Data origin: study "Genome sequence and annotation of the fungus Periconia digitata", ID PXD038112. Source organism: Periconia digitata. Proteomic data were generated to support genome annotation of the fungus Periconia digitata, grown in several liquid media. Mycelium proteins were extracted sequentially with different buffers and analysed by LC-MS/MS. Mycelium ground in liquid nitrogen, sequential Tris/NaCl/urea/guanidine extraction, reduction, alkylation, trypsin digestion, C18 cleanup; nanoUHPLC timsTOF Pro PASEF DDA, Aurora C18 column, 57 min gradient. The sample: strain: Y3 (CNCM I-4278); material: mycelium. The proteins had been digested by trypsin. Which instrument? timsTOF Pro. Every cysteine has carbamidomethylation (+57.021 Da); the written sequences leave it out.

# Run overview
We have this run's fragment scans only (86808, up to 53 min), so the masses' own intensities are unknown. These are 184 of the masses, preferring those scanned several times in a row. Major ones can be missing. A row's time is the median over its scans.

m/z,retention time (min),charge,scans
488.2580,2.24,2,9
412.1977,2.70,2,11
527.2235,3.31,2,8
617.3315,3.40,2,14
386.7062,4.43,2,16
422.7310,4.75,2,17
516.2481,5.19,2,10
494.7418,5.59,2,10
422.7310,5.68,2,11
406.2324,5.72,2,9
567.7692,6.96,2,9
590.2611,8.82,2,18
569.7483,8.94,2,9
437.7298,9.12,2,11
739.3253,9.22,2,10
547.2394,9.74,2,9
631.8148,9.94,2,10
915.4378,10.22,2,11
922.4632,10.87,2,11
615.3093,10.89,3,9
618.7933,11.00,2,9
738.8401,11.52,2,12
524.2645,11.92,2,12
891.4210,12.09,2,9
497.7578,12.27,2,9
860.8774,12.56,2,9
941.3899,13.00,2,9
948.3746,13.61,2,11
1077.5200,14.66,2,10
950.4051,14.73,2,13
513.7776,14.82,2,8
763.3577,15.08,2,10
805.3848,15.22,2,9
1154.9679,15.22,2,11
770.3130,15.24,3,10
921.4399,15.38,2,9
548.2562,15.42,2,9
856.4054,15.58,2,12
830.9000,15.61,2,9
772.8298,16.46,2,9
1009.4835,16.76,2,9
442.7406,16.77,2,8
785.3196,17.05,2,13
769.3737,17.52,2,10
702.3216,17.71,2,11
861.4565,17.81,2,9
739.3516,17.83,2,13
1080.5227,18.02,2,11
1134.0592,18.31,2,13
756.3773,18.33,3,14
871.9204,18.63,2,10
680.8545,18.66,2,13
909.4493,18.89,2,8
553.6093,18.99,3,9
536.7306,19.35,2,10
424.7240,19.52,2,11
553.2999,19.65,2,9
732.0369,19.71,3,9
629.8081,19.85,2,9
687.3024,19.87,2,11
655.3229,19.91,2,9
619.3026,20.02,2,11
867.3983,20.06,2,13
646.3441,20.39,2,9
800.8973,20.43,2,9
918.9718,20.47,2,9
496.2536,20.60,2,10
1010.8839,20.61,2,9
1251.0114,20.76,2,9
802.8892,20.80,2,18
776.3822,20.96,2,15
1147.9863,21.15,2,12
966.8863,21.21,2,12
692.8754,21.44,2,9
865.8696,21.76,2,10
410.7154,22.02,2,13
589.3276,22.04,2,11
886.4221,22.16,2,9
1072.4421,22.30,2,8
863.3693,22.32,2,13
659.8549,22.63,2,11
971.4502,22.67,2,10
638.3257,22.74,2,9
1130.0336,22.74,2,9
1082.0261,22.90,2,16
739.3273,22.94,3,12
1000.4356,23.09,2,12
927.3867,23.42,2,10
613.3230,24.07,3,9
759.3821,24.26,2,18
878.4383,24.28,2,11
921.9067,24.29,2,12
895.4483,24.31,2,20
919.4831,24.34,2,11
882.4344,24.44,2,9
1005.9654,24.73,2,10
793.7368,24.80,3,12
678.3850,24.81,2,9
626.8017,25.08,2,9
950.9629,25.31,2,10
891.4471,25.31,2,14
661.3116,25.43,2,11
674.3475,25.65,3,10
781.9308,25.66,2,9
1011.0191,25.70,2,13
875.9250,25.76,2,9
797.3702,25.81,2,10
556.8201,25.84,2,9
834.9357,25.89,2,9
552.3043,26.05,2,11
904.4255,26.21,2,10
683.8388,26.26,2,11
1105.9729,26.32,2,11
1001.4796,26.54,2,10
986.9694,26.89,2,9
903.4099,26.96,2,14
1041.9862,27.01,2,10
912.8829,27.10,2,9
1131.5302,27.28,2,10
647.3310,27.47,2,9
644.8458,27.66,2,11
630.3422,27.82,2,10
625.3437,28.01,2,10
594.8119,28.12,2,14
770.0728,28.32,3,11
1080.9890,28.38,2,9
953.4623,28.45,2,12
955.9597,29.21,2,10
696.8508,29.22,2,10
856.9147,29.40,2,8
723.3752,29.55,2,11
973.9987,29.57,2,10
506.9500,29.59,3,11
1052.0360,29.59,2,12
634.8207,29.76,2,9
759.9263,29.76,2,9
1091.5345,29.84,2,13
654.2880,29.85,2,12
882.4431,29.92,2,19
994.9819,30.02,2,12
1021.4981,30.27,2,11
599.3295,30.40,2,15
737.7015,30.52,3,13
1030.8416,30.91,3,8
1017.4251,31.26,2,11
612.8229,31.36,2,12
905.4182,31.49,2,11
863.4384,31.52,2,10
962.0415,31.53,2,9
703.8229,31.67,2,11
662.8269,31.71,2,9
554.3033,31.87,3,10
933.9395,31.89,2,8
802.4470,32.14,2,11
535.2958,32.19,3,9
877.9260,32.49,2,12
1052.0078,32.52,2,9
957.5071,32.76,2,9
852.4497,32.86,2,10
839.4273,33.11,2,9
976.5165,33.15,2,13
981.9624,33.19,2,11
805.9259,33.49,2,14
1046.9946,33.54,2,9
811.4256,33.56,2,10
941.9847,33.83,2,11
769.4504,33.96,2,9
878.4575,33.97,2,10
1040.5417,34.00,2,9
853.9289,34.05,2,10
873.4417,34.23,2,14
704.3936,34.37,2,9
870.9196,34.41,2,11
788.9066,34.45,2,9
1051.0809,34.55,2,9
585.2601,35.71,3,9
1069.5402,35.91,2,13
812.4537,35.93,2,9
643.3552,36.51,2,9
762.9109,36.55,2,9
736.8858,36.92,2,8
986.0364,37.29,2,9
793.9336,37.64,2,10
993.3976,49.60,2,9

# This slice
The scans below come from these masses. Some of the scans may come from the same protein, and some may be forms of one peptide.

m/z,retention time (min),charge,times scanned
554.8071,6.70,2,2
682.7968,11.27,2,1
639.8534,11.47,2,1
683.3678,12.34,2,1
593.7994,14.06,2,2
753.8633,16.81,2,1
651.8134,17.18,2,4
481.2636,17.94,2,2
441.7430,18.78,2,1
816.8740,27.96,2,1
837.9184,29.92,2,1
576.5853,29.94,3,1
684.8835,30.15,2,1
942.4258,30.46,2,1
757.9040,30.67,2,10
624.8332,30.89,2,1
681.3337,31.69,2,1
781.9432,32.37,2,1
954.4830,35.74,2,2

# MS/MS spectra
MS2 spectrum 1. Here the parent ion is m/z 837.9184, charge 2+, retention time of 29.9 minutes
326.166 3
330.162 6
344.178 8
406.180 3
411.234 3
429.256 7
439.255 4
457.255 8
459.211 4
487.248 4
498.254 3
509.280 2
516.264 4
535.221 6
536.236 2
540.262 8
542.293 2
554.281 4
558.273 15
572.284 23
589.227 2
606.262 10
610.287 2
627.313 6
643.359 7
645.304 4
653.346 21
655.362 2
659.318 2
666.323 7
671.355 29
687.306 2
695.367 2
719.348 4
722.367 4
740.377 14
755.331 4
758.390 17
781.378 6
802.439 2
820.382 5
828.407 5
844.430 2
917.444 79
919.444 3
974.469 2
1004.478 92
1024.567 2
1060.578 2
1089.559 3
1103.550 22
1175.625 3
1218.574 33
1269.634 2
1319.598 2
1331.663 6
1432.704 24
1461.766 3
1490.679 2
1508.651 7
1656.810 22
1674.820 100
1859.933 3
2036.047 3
Annotated peaks: 326.17 = b3-H2O, 330.16 = int TID, 344.18 = b3, 406.18 = y3, 439.26 = b4-H2O, 457.26 = b4, 535.22 = y4, 554.28 = b5-H2O, 572.28 = b5, 589.23 = y5-NH3, 606.26 = y5, 643.36 = a6, 653.35 = b6-H2O, 666.32 = y12 2+, 671.36 = b6, 719.35 = y6, 740.38 = b7-H2O, 758.39 = b7, 781.38 = y14 2+, 820.38 = y7, 917.44 = y8, 1004.48 = y9, 1103.55 = y10, 1218.57 = y11, 1269.63 = b12, 1331.66 = y12, 1432.70 = y13, 1674.82 = precursor
Likeliest peptide: IETIDVSPTLAEACR - 0.99
From: ribose-phosphate diphosphokinase (PDIGIT_LOCUS12339, A0A9W4UQL1)

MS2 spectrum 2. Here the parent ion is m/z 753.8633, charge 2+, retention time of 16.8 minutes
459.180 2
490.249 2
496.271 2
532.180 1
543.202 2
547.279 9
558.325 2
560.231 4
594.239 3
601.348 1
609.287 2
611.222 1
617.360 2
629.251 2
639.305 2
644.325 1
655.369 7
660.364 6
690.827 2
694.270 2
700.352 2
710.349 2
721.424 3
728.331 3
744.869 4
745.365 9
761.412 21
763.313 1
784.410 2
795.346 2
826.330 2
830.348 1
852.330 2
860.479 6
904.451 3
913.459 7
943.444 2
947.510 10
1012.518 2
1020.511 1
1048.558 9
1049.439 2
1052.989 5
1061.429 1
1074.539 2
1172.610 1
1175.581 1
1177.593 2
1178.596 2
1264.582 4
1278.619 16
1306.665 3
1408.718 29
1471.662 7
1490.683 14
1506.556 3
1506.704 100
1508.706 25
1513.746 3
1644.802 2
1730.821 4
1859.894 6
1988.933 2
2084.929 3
Annotated peaks: 459.18 = b4, 543.20 = b5-NH3, 547.28 = y5, 560.23 = b5, 629.25 = b6-H2O, 644.33 = y12-H2O 2+, 660.36 = y6, 710.35 = y13 2+, 744.87 = precursor-H2O 2+, 761.41 = y7, 830.35 = b8-NH3, 860.48 = y8, 947.51 = y9, 1048.56 = y10, 1177.59 = y11, 1178.60 = y11 iso1
Likeliest peptide: SNQETSVTIGESVR - 0.99
From: ribose-phosphate diphosphokinase (PDIGIT_LOCUS12339, A0A9W4UQL1)

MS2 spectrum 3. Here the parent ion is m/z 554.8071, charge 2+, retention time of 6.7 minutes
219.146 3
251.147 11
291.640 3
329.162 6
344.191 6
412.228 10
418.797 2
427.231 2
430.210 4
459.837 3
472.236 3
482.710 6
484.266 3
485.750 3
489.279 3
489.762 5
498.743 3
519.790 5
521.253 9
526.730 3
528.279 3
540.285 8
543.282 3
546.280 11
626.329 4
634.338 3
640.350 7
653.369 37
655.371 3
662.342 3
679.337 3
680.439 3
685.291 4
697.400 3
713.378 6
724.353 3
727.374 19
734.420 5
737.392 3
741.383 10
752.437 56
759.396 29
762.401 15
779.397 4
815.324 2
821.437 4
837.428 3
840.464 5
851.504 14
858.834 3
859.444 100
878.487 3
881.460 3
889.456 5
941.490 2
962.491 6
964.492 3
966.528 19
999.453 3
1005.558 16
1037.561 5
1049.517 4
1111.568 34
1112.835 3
Annotated peaks: 412.23 = y4, 540.29 = y5, 653.37 = y6, 752.44 = y7, 851.50 = y8, 962.49 = b10, 966.53 = y9, 1037.56 = y10
Likeliest peptide: AADVVIQHGAK - 0.99
From: ribose-phosphate diphosphokinase (PDIGIT_LOCUS12339, A0A9W4UQL1)

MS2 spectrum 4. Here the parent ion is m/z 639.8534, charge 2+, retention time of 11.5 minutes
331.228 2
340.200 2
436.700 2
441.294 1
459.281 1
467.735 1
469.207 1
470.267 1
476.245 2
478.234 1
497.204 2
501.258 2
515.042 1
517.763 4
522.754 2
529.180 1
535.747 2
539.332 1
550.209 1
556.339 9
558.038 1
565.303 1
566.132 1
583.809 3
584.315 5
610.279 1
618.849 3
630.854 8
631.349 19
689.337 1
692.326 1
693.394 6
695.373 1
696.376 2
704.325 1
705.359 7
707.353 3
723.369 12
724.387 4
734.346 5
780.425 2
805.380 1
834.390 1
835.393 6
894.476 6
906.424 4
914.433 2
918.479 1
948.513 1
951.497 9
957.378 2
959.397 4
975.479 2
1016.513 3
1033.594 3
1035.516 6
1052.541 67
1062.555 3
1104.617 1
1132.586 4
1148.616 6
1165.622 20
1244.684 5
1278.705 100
Annotated peaks: 331.23 = y3, 459.28 = y4, 467.74 = y9-NH3 2+, 476.25 = y9 2+, 517.76 = y10-H2O 2+, 556.34 = y5, 630.85 = precursor-H2O 2+, 631.35 = precursor-NH3 2+, 693.39 = y6, 695.37 = a7, 705.36 = b7-H2O, 723.37 = b7, 780.43 = y7, 894.48 = y8, 951.50 = y9, 1035.52 = y10-NH3, 1052.54 = y10, 1132.59 = b11, 1148.62 = y11-NH3, 1165.62 = y11, 1278.71 = precursor
Likeliest peptide: LLTGNSHPQLAK - 0.99
From: ribose-phosphate diphosphokinase (PDIGIT_LOCUS12339, A0A9W4UQL1)

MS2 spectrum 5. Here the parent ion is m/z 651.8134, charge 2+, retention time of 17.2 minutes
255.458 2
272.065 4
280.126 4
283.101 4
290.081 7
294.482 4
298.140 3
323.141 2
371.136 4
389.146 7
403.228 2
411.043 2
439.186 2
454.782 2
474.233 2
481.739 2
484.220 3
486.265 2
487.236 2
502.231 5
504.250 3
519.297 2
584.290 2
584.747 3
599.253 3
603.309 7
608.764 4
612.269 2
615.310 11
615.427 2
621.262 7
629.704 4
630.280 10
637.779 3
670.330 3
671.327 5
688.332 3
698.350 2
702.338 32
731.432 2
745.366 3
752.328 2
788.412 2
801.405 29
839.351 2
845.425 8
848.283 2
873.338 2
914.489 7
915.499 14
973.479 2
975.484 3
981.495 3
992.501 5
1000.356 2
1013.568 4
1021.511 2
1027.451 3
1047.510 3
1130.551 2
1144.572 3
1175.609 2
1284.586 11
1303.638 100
Annotated peaks: 272.07 = b2-H2O, 290.08 = b2, 371.14 = b3-H2O, 389.15 = b3, 403.23 = y5, 474.23 = a4, 484.22 = b4-H2O, 502.23 = b4, 615.31 = y7, 688.33 = b6, 702.34 = y8, 801.41 = y9, 914.49 = y10, 1013.57 = y11
Likeliest peptide: ECVIVSPDAGGAK - 0.99
From: ribose-phosphate diphosphokinase (PDIGIT_LOCUS12339, A0A9W4UQL1)

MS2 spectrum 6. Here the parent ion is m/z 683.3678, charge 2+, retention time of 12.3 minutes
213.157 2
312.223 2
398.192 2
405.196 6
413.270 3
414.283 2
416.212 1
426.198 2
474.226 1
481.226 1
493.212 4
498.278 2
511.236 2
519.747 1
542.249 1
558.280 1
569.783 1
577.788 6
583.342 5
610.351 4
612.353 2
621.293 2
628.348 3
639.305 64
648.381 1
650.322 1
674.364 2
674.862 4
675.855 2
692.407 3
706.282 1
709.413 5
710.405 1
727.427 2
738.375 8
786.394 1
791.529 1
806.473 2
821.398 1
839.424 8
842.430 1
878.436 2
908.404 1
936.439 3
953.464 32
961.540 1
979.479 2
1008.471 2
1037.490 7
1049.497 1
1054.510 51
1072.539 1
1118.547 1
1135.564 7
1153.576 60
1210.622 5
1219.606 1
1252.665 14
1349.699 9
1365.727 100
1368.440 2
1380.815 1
Annotated peaks: 213.16 = b2, 312.22 = b3, 405.20 = y3, 413.27 = b4, 416.21 = int VTNT, 542.25 = y4, 610.35 = b6-H2O, 621.29 = y5-H2O, 639.31 = y5, 674.36 = precursor-H2O 2+, 674.86 = precursor-NH3 2+, 709.41 = b7-H2O, 710.41 = b7-NH3, 727.43 = b7, 738.38 = y6, 806.47 = b8-H2O, 821.40 = y7-H2O, 839.42 = y7, 936.44 = y8-NH3, 953.46 = y8, 961.54 = b9, 1037.49 = y9-NH3, 1054.51 = y9, 1135.56 = y10-H2O, 1153.58 = y10, 1219.61 = b11, 1252.67 = y11, 1365.73 = precursor
Likeliest peptide: IVVTNTVPHEEK - 0.99
From: ribose-phosphate diphosphokinase (PDIGIT_LOCUS12339, A0A9W4UQL1)

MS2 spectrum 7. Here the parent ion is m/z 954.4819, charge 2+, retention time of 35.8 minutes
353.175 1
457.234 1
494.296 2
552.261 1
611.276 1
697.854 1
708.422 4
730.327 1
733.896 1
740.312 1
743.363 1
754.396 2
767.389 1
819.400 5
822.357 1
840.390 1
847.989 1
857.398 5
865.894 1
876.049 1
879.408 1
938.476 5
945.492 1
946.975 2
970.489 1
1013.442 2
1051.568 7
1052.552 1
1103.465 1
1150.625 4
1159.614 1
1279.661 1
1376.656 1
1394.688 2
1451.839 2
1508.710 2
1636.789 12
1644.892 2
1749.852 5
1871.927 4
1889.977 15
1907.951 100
Annotated peaks: 457.23 = b5, 494.30 = y4, 611.28 = b7-H2O, 697.85 = y12 2+, 708.42 = y6, 740.31 = b8-H2O, 840.39 = b9-NH3, 857.40 = b9, 938.48 = y8, 945.49 = precursor-H2O 2+, 970.49 = b10, 1051.57 = y9, 1150.63 = y10, 1279.66 = y11, 1376.66 = y12-H2O, 1394.69 = y12, 1508.71 = y14, 1636.79 = y15, 1749.85 = y16, 1907.95 = precursor
Likeliest peptide: GTIQGGDEVLDDTITFVK - 0.99
From: Alpha/beta hydrolase fold-3 domain-containing protein (PDIGIT_LOCUS6426, A0A9W4UFJ6)

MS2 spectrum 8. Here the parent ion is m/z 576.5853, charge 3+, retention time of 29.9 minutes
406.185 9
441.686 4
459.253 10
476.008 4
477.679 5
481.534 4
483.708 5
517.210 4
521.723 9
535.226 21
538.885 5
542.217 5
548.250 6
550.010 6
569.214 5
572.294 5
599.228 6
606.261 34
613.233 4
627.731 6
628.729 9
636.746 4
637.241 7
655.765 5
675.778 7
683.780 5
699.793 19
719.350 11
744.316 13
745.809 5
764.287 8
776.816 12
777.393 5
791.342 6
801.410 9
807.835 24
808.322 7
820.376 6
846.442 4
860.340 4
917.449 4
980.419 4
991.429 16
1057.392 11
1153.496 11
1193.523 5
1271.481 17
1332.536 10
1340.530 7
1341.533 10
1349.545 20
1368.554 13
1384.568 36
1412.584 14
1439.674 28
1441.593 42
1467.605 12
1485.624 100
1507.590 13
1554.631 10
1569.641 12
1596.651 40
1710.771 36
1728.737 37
Annotated peaks: no assignments
Likeliest peptide: no confident match

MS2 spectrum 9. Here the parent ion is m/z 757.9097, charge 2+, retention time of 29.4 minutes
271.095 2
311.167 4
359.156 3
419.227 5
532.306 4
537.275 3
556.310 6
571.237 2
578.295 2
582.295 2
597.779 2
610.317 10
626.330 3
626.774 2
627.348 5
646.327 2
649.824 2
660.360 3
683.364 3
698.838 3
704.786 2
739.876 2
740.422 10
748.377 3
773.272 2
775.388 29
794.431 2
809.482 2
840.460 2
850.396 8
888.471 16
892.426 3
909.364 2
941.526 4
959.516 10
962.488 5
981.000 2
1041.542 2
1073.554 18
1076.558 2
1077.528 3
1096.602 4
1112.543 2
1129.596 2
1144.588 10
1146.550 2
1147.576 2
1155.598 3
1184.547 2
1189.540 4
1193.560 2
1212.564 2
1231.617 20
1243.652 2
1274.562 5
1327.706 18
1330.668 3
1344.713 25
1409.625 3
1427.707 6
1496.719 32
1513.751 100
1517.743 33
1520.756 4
Annotated peaks: 419.23 = y4, 532.31 = y5, 537.28 = y10 2+, 556.31 = b6, 610.32 = b7-NH3, 627.35 = b7, 660.36 = y6, 740.42 = b8, 775.39 = y7, 888.47 = y8, 959.52 = y9, 1073.55 = y10, 1096.60 = b11, 1144.59 = y11, 1231.62 = y12, 1327.71 = y13-NH3, 1344.71 = y13
Likeliest peptide: GILSANAIDQINASK - 0.99
From: ribose-phosphate diphosphokinase (PDIGIT_LOCUS12339, A0A9W4UQL1)

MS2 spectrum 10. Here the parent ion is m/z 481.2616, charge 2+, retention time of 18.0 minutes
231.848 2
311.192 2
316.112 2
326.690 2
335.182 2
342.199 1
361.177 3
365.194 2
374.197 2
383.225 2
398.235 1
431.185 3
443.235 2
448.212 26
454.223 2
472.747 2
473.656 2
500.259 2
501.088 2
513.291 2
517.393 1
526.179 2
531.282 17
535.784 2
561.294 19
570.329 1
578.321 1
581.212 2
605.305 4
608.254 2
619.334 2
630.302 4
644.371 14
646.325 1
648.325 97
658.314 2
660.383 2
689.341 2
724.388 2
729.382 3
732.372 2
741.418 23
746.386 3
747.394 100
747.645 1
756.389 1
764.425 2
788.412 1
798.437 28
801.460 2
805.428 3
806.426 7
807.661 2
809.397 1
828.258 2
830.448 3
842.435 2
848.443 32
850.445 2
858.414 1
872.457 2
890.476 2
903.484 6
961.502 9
Annotated peaks: 361.18 = y3, 365.19 = y7-H2O 2+, 374.20 = y7 2+, 383.23 = b4-H2O, 431.19 = y4-NH3, 448.21 = y4, 472.75 = precursor-NH3 2+, 561.29 = y5, 648.33 = y6, 729.38 = y7-H2O, 747.39 = y7, 848.44 = y8
Likeliest peptide: LTVSISEGR - 0.99
From: non-specific serine/threonine protein kinase (PDIGIT_LOCUS13740, A0A9W4UR11)

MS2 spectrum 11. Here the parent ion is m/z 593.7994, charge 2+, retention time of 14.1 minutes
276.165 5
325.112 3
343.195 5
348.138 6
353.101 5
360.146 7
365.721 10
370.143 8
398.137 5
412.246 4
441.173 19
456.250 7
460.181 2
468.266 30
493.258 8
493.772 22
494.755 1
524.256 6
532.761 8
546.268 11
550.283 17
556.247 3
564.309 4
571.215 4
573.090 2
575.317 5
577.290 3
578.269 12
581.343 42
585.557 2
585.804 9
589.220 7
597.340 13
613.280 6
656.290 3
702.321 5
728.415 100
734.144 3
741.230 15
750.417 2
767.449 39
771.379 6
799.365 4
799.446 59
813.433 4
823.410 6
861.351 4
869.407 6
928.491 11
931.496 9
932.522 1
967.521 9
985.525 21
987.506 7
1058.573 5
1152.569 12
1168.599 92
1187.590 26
Annotated peaks: 370.14 = b4-H2O, 441.17 = b5-H2O, 468.27 = y4, 493.26 = y9 2+, 550.28 = y10 2+, 581.34 = y5, 589.22 = b6-NH3, 702.32 = b7-NH3, 728.42 = y6, 799.45 = y7, 928.49 = y8, 967.52 = y9-H2O, 985.53 = y9
Likeliest peptide: SNGEAFLGHVR - 0.99
From: non-specific serine/threonine protein kinase (PDIGIT_LOCUS13740, A0A9W4UR11)

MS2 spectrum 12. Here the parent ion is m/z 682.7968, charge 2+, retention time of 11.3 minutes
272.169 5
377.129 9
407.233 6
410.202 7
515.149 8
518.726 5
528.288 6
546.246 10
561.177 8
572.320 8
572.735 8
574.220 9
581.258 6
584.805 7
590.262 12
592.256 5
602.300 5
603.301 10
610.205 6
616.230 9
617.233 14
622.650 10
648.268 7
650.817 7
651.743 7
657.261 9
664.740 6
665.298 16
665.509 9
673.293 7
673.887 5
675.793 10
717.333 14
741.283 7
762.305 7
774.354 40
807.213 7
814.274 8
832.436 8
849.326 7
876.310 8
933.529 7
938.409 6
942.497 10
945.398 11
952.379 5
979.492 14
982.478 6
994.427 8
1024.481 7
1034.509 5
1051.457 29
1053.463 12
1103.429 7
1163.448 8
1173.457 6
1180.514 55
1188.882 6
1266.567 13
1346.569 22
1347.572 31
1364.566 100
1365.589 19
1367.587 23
Annotated peaks: 574.22 = b6-NH3, 581.26 = y11-H2O 2+, 590.26 = y11 2+, 602.30 = y5, 648.27 = b7, 717.33 = y6, 774.35 = y7, 994.43 = y9, 1051.46 = y10, 1173.46 = b12-NH3
Likeliest peptide: GQQGGYGDMPAQR - 0.90
From: Uncharacterized protein (PDIGIT_LOCUS1623, A0A9W4U559)

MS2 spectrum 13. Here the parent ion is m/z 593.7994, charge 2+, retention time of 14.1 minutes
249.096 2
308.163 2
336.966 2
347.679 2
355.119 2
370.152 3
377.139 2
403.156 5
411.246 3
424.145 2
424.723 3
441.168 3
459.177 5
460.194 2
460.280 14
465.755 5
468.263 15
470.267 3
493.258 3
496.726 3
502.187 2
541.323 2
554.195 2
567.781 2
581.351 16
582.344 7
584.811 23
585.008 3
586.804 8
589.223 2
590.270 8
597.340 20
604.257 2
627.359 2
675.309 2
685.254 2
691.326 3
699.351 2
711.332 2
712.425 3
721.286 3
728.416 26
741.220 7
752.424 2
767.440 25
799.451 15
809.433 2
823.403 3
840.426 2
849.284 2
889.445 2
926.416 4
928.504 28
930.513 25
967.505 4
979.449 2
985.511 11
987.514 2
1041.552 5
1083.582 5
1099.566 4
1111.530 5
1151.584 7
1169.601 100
The same precursor as scan 11 and at about the same time. The peaks in common include that scan's y4, y5, y6, y7, y8, y9 and y9 2+.
Annotated peaks: 411.25 = y3, 441.17 = b5-H2O, 459.18 = b5, 468.26 = y4, 493.26 = y9 2+, 581.35 = y5, 589.22 = b6-NH3, 728.42 = y6, 799.45 = y7, 928.50 = y8, 967.51 = y9-H2O, 985.51 = y9, 1099.57 = y10
Likeliest peptide: SNGEAFLGHVR - 0.99
From: non-specific serine/threonine protein kinase (PDIGIT_LOCUS13740, A0A9W4UR11)

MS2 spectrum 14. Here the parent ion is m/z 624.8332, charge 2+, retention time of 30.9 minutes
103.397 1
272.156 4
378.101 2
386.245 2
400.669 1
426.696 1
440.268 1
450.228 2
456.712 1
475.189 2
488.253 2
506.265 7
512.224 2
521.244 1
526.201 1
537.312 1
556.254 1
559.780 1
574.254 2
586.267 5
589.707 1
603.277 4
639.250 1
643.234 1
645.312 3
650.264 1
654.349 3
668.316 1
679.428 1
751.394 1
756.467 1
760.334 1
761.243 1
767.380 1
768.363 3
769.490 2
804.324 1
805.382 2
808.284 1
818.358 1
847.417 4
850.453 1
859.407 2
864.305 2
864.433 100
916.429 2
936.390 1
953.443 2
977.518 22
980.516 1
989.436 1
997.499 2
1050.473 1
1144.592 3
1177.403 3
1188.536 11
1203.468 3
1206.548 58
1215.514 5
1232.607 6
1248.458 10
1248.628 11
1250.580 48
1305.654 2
Annotated peaks: 272.16 = b3, 506.27 = y4, 767.38 = y6, 847.42 = y7-NH3, 864.43 = y7, 977.52 = y8
Likeliest peptide: TAVLPNFPYAR - 0.30
From: ribose-phosphate diphosphokinase (PDIGIT_LOCUS12339, A0A9W4UQL1), if the peptide is right

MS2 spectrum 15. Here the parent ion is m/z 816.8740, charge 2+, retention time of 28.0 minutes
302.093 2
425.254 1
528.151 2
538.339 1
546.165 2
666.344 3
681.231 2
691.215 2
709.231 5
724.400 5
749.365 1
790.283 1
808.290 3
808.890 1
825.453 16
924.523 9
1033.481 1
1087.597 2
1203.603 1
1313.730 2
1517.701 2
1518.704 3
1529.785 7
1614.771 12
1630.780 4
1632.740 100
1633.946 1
Annotated peaks: 302.09 = b3, 425.25 = y3, 528.15 = b5-H2O, 538.34 = y4, 546.17 = b5, 666.34 = y11 2+, 681.23 = a6, 691.22 = b6-H2O, 709.23 = b6, 724.40 = y6, 790.28 = b7-H2O, 808.29 = b7, 825.45 = y7, 924.52 = y8, 1087.60 = y9, 1517.70 = y13, 1518.70 = y13 iso1, 1632.74 = precursor
Likeliest peptide: DGEEDYVTGEIHLR - 0.99
From: non-specific serine/threonine protein kinase (PDIGIT_LOCUS13740, A0A9W4UR11)

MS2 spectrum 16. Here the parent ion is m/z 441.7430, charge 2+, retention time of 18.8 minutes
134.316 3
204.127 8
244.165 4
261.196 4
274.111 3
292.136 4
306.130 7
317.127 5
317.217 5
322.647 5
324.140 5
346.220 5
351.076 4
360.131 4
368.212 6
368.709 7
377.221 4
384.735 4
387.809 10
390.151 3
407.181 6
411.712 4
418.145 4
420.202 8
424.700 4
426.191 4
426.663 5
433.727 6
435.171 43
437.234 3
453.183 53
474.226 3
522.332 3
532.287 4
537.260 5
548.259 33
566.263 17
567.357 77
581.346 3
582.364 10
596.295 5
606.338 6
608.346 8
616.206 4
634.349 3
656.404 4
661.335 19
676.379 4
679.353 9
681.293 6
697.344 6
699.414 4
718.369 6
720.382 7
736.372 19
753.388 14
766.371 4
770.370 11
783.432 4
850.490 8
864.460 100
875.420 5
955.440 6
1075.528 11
Annotated peaks: no assignments
Likeliest peptide: not identified

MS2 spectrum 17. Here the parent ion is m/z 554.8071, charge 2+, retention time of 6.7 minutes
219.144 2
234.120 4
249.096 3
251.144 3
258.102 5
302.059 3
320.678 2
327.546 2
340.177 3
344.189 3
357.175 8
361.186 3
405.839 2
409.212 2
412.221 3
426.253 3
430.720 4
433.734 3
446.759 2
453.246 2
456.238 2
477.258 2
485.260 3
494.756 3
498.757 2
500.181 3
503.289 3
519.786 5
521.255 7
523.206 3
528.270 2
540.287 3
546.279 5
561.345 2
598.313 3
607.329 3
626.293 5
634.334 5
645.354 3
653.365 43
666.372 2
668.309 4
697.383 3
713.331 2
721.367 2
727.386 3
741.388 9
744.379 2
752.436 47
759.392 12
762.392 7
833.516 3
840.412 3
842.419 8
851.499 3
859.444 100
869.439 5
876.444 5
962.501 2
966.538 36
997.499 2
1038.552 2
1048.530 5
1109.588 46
The same precursor as scan 3 and at about the same time. Shared peaks include scan 3's b10, y4, y5, y6, y7, y8 and y9.
Annotated peaks: 258.10 = b3, 357.18 = b4, 409.21 = b8-NH3 2+, 412.22 = y4, 426.25 = y8 2+, 456.24 = b5, 540.29 = y5, 653.37 = y6, 697.38 = b7, 752.44 = y7, 851.50 = y8, 962.50 = b10, 966.54 = y9
Likeliest peptide: AADVVIQHGAK - 0.99
From: ribose-phosphate diphosphokinase (PDIGIT_LOCUS12339, A0A9W4UQL1)

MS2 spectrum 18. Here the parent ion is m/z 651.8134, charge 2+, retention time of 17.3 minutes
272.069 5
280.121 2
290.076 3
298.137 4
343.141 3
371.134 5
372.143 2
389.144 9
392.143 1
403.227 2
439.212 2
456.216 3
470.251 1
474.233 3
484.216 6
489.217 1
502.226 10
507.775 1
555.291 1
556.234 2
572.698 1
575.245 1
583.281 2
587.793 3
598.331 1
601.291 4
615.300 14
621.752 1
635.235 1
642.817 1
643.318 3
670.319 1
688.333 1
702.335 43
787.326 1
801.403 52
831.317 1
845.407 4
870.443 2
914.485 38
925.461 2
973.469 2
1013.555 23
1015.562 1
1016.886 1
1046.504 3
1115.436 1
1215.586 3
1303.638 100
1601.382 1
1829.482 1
Same precursor as scan 5 and at about the same time. Shared peaks include that scan's b4, b6, y5, y7, y8, y9, y10 and y11.
Annotated peaks: 272.07 = b2-H2O, 290.08 = b2, 371.13 = b3-H2O, 389.14 = b3, 403.23 = y5, 474.23 = a4, 484.22 = b4-H2O, 502.23 = b4, 583.28 = b5-H2O, 601.29 = b5, 615.30 = y7, 642.82 = precursor-H2O 2+, 670.32 = b6-H2O, 688.33 = b6, 702.34 = y8, 801.40 = y9, 914.49 = y10, 1013.56 = y11
Likeliest peptide: ECVIVSPDAGGAK - 0.99
From: ribose-phosphate diphosphokinase (PDIGIT_LOCUS12339, A0A9W4UQL1)

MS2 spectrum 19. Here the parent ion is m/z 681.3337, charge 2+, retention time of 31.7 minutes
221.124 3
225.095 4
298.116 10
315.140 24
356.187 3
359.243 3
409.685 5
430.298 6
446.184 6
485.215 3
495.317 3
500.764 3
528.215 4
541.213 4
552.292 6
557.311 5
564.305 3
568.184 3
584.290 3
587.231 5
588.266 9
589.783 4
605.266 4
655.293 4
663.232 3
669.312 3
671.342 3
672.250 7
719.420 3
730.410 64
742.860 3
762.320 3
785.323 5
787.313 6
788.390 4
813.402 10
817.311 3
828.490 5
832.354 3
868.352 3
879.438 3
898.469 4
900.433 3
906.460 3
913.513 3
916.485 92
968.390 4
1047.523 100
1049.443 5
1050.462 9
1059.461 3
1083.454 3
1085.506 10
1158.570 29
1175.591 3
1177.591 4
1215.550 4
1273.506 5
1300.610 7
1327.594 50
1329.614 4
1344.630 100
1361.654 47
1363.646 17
Annotated peaks: 298.12 = b2-NH3, 315.14 = b2, 430.30 = y4, 446.18 = b3, 672.25 = b5-NH3, 730.41 = y7, 785.32 = b6-H2O, 898.47 = y8-H2O, 916.49 = y8, 1047.52 = y9, 1158.57 = y10-NH3, 1175.59 = y10, 1215.55 = b10, 1361.65 = precursor
Likeliest peptide: WQMWGNEAIVK - 0.99
From: Alpha/beta hydrolase fold-3 domain-containing protein (PDIGIT_LOCUS6426, A0A9W4UFJ6)

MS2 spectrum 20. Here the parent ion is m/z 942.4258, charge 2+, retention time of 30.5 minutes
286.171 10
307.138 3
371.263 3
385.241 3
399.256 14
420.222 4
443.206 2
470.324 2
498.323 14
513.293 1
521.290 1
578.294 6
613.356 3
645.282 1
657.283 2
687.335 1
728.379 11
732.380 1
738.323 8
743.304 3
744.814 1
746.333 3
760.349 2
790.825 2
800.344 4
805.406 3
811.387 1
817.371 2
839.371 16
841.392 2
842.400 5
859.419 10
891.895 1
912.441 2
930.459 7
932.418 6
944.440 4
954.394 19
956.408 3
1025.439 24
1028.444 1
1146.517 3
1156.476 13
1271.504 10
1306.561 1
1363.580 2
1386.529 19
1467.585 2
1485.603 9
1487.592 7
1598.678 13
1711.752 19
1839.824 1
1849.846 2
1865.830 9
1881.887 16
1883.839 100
Annotated peaks: 286.17 = b3, 307.14 = y2, 371.26 = a4, 399.26 = b4, 420.22 = y3, 498.32 = b5, 578.29 = y5, 613.36 = b6, 728.38 = b7, 738.32 = y6, 743.30 = y13 2+, 839.37 = y7, 859.42 = b8, 891.90 = y16 2+, 912.44 = b9-H2O, 930.46 = b9, 954.39 = y8, 1025.44 = y9, 1146.52 = b11, 1156.48 = y10, 1271.50 = y11, 1306.56 = b12, 1363.58 = b13, 1386.53 = y12, 1467.59 = y13-H2O, 1485.60 = y13, 1598.68 = y14, 1711.75 = y15, 1883.84 = precursor
Likeliest peptide: TAIIVDDMADTCGTLCK - 0.99
From: ribose-phosphate diphosphokinase (PDIGIT_LOCUS12339, A0A9W4UQL1)

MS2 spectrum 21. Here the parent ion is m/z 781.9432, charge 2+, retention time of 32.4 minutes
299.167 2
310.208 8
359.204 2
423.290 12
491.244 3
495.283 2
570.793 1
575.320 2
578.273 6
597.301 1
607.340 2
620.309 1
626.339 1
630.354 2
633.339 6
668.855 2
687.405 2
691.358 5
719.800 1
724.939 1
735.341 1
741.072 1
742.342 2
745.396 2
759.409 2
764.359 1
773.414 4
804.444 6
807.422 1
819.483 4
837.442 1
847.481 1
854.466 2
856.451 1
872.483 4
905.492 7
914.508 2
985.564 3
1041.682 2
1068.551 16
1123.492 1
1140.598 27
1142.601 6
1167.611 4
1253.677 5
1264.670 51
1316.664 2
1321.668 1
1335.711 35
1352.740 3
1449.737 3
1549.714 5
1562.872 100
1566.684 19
Annotated peaks: 310.21 = b3, 359.20 = y3, 423.29 = b4, 570.79 = y11 2+, 630.35 = y6, 773.41 = precursor-NH3 2+, 819.48 = b8, 914.51 = y9, 1140.60 = y11, 1253.68 = y12, 1335.71 = y13-NH3, 1352.74 = y13, 1562.87 = precursor
Likeliest peptide: PIVLPEGINGTIPSR - 0.99
From: Alpha/beta hydrolase fold-3 domain-containing protein (PDIGIT_LOCUS6426, A0A9W4UFJ6)

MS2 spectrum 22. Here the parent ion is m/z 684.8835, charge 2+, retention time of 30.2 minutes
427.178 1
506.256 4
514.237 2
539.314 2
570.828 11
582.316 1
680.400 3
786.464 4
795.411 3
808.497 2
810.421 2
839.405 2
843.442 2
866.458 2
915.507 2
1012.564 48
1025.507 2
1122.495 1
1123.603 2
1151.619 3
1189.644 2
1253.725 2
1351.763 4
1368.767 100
Annotated peaks: 570.83 = y10 2+, 786.46 = y7, 810.42 = b7, 915.51 = y8, 1012.56 = y9, 1151.62 = b10, 1253.73 = y11, 1368.77 = precursor
Likeliest peptide: DLKPENILLDAK - 0.99
From: non-specific serine/threonine protein kinase (PDIGIT_LOCUS13740, A0A9W4UR11)

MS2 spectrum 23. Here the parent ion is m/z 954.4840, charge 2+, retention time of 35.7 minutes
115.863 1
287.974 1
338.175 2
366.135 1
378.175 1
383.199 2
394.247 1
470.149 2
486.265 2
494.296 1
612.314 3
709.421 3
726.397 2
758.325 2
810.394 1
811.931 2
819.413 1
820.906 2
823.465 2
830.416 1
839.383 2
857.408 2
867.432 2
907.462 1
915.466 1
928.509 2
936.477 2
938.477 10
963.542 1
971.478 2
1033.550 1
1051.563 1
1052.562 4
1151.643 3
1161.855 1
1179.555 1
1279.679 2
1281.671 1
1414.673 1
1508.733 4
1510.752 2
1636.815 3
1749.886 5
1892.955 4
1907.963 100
The same precursor as scan 7 and at about the same time. The peaks in common include that scan's b9, y4, y8, y9, y11, y14, y15 and y16.
Annotated peaks: 383.20 = b4-NH3, 494.30 = y4, 758.33 = b8, 810.39 = y15-NH3 2+, 823.47 = y7, 839.38 = b9-H2O, 857.41 = b9, 938.48 = y8, 1033.55 = y9-H2O, 1051.56 = y9, 1279.68 = y11, 1414.67 = b14, 1508.73 = y14, 1636.82 = y15, 1749.89 = y16, 1907.96 = precursor
Likeliest peptide: GTIQGGDEVLDDTITFVK - 0.99
From: Alpha/beta hydrolase fold-3 domain-containing protein (PDIGIT_LOCUS6426, A0A9W4UFJ6)

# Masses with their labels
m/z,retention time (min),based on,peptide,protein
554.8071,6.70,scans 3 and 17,AADVVIQHGAK,ribose-phosphate diphosphokinase (A0A9W4UQL1)
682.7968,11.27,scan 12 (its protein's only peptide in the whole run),GQQGGYGDMPAQR,Uncharacterized protein (A0A9W4U559) (rests on one peptide)
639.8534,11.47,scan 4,LLTGNSHPQLAK,ribose-phosphate diphosphokinase (A0A9W4UQL1)
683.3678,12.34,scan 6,IVVTNTVPHEEK,ribose-phosphate diphosphokinase (A0A9W4UQL1)
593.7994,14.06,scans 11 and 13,SNGEAFLGHVR,non-specific serine/threonine protein kinase (A0A9W4UR11)
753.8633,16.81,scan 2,SNQETSVTIGESVR,ribose-phosphate diphosphokinase (A0A9W4UQL1)
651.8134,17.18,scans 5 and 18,ECVIVSPDAGGAK,ribose-phosphate diphosphokinase (A0A9W4UQL1)
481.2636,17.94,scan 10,LTVSISEGR,non-specific serine/threonine protein kinase (A0A9W4UR11)
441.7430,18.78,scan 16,unlabelled,-
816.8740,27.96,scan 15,DGEEDYVTGEIHLR,non-specific serine/threonine protein kinase (A0A9W4UR11)
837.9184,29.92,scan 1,IETIDVSPTLAEACR,ribose-phosphate diphosphokinase (A0A9W4UQL1)
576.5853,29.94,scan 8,unlabelled,-
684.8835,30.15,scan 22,DLKPENILLDAK,non-specific serine/threonine protein kinase (A0A9W4UR11)
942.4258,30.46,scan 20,TAIIVDDMADTCGTLCK,ribose-phosphate diphosphokinase (A0A9W4UQL1)
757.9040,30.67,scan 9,GILSANAIDQINASK,ribose-phosphate diphosphokinase (A0A9W4UQL1)
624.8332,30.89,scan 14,TAVLPNFPYAR (only a guess),"ribose-phosphate diphosphokinase (A0A9W4UQL1), if the peptide is right"
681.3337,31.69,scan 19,WQMWGNEAIVK,Alpha/beta hydrolase fold-3 domain-containing protein (A0A9W4UFJ6)
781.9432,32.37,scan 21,PIVLPEGINGTIPSR,Alpha/beta hydrolase fold-3 domain-containing protein (A0A9W4UFJ6)
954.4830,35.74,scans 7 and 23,GTIQGGDEVLDDTITFVK,Alpha/beta hydrolase fold-3 domain-containing protein (A0A9W4UFJ6)

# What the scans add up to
- Scans 1, 2, 3, 4, 5, 6, 9, 17, 18 and 20: 8 peptides of ribose-phosphate diphosphokinase (PDIGIT_LOCUS12339, A0A9W4UQL1). These scans cover residues 8-19, 38-51, 166-178, 217-244, 253-267, 271-282 and 289-303 of its 321 residues. Scan 14 may belong here too.
- Scans 7, 19, 21 and 23: 3 peptides of Alpha/beta hydrolase fold-3 domain-containing protein (PDIGIT_LOCUS6426, A0A9W4UFJ6). These scans cover residues 62-76, 287-297 and 312-329 of its 334 residues.
- Scans 10, 11, 13, 15 and 22: 4 peptides of non-specific serine/threonine protein kinase (PDIGIT_LOCUS13740, A0A9W4UR11). These scans cover residues 292-300, 407-417, 439-452 and 594-605 of its 863 residues.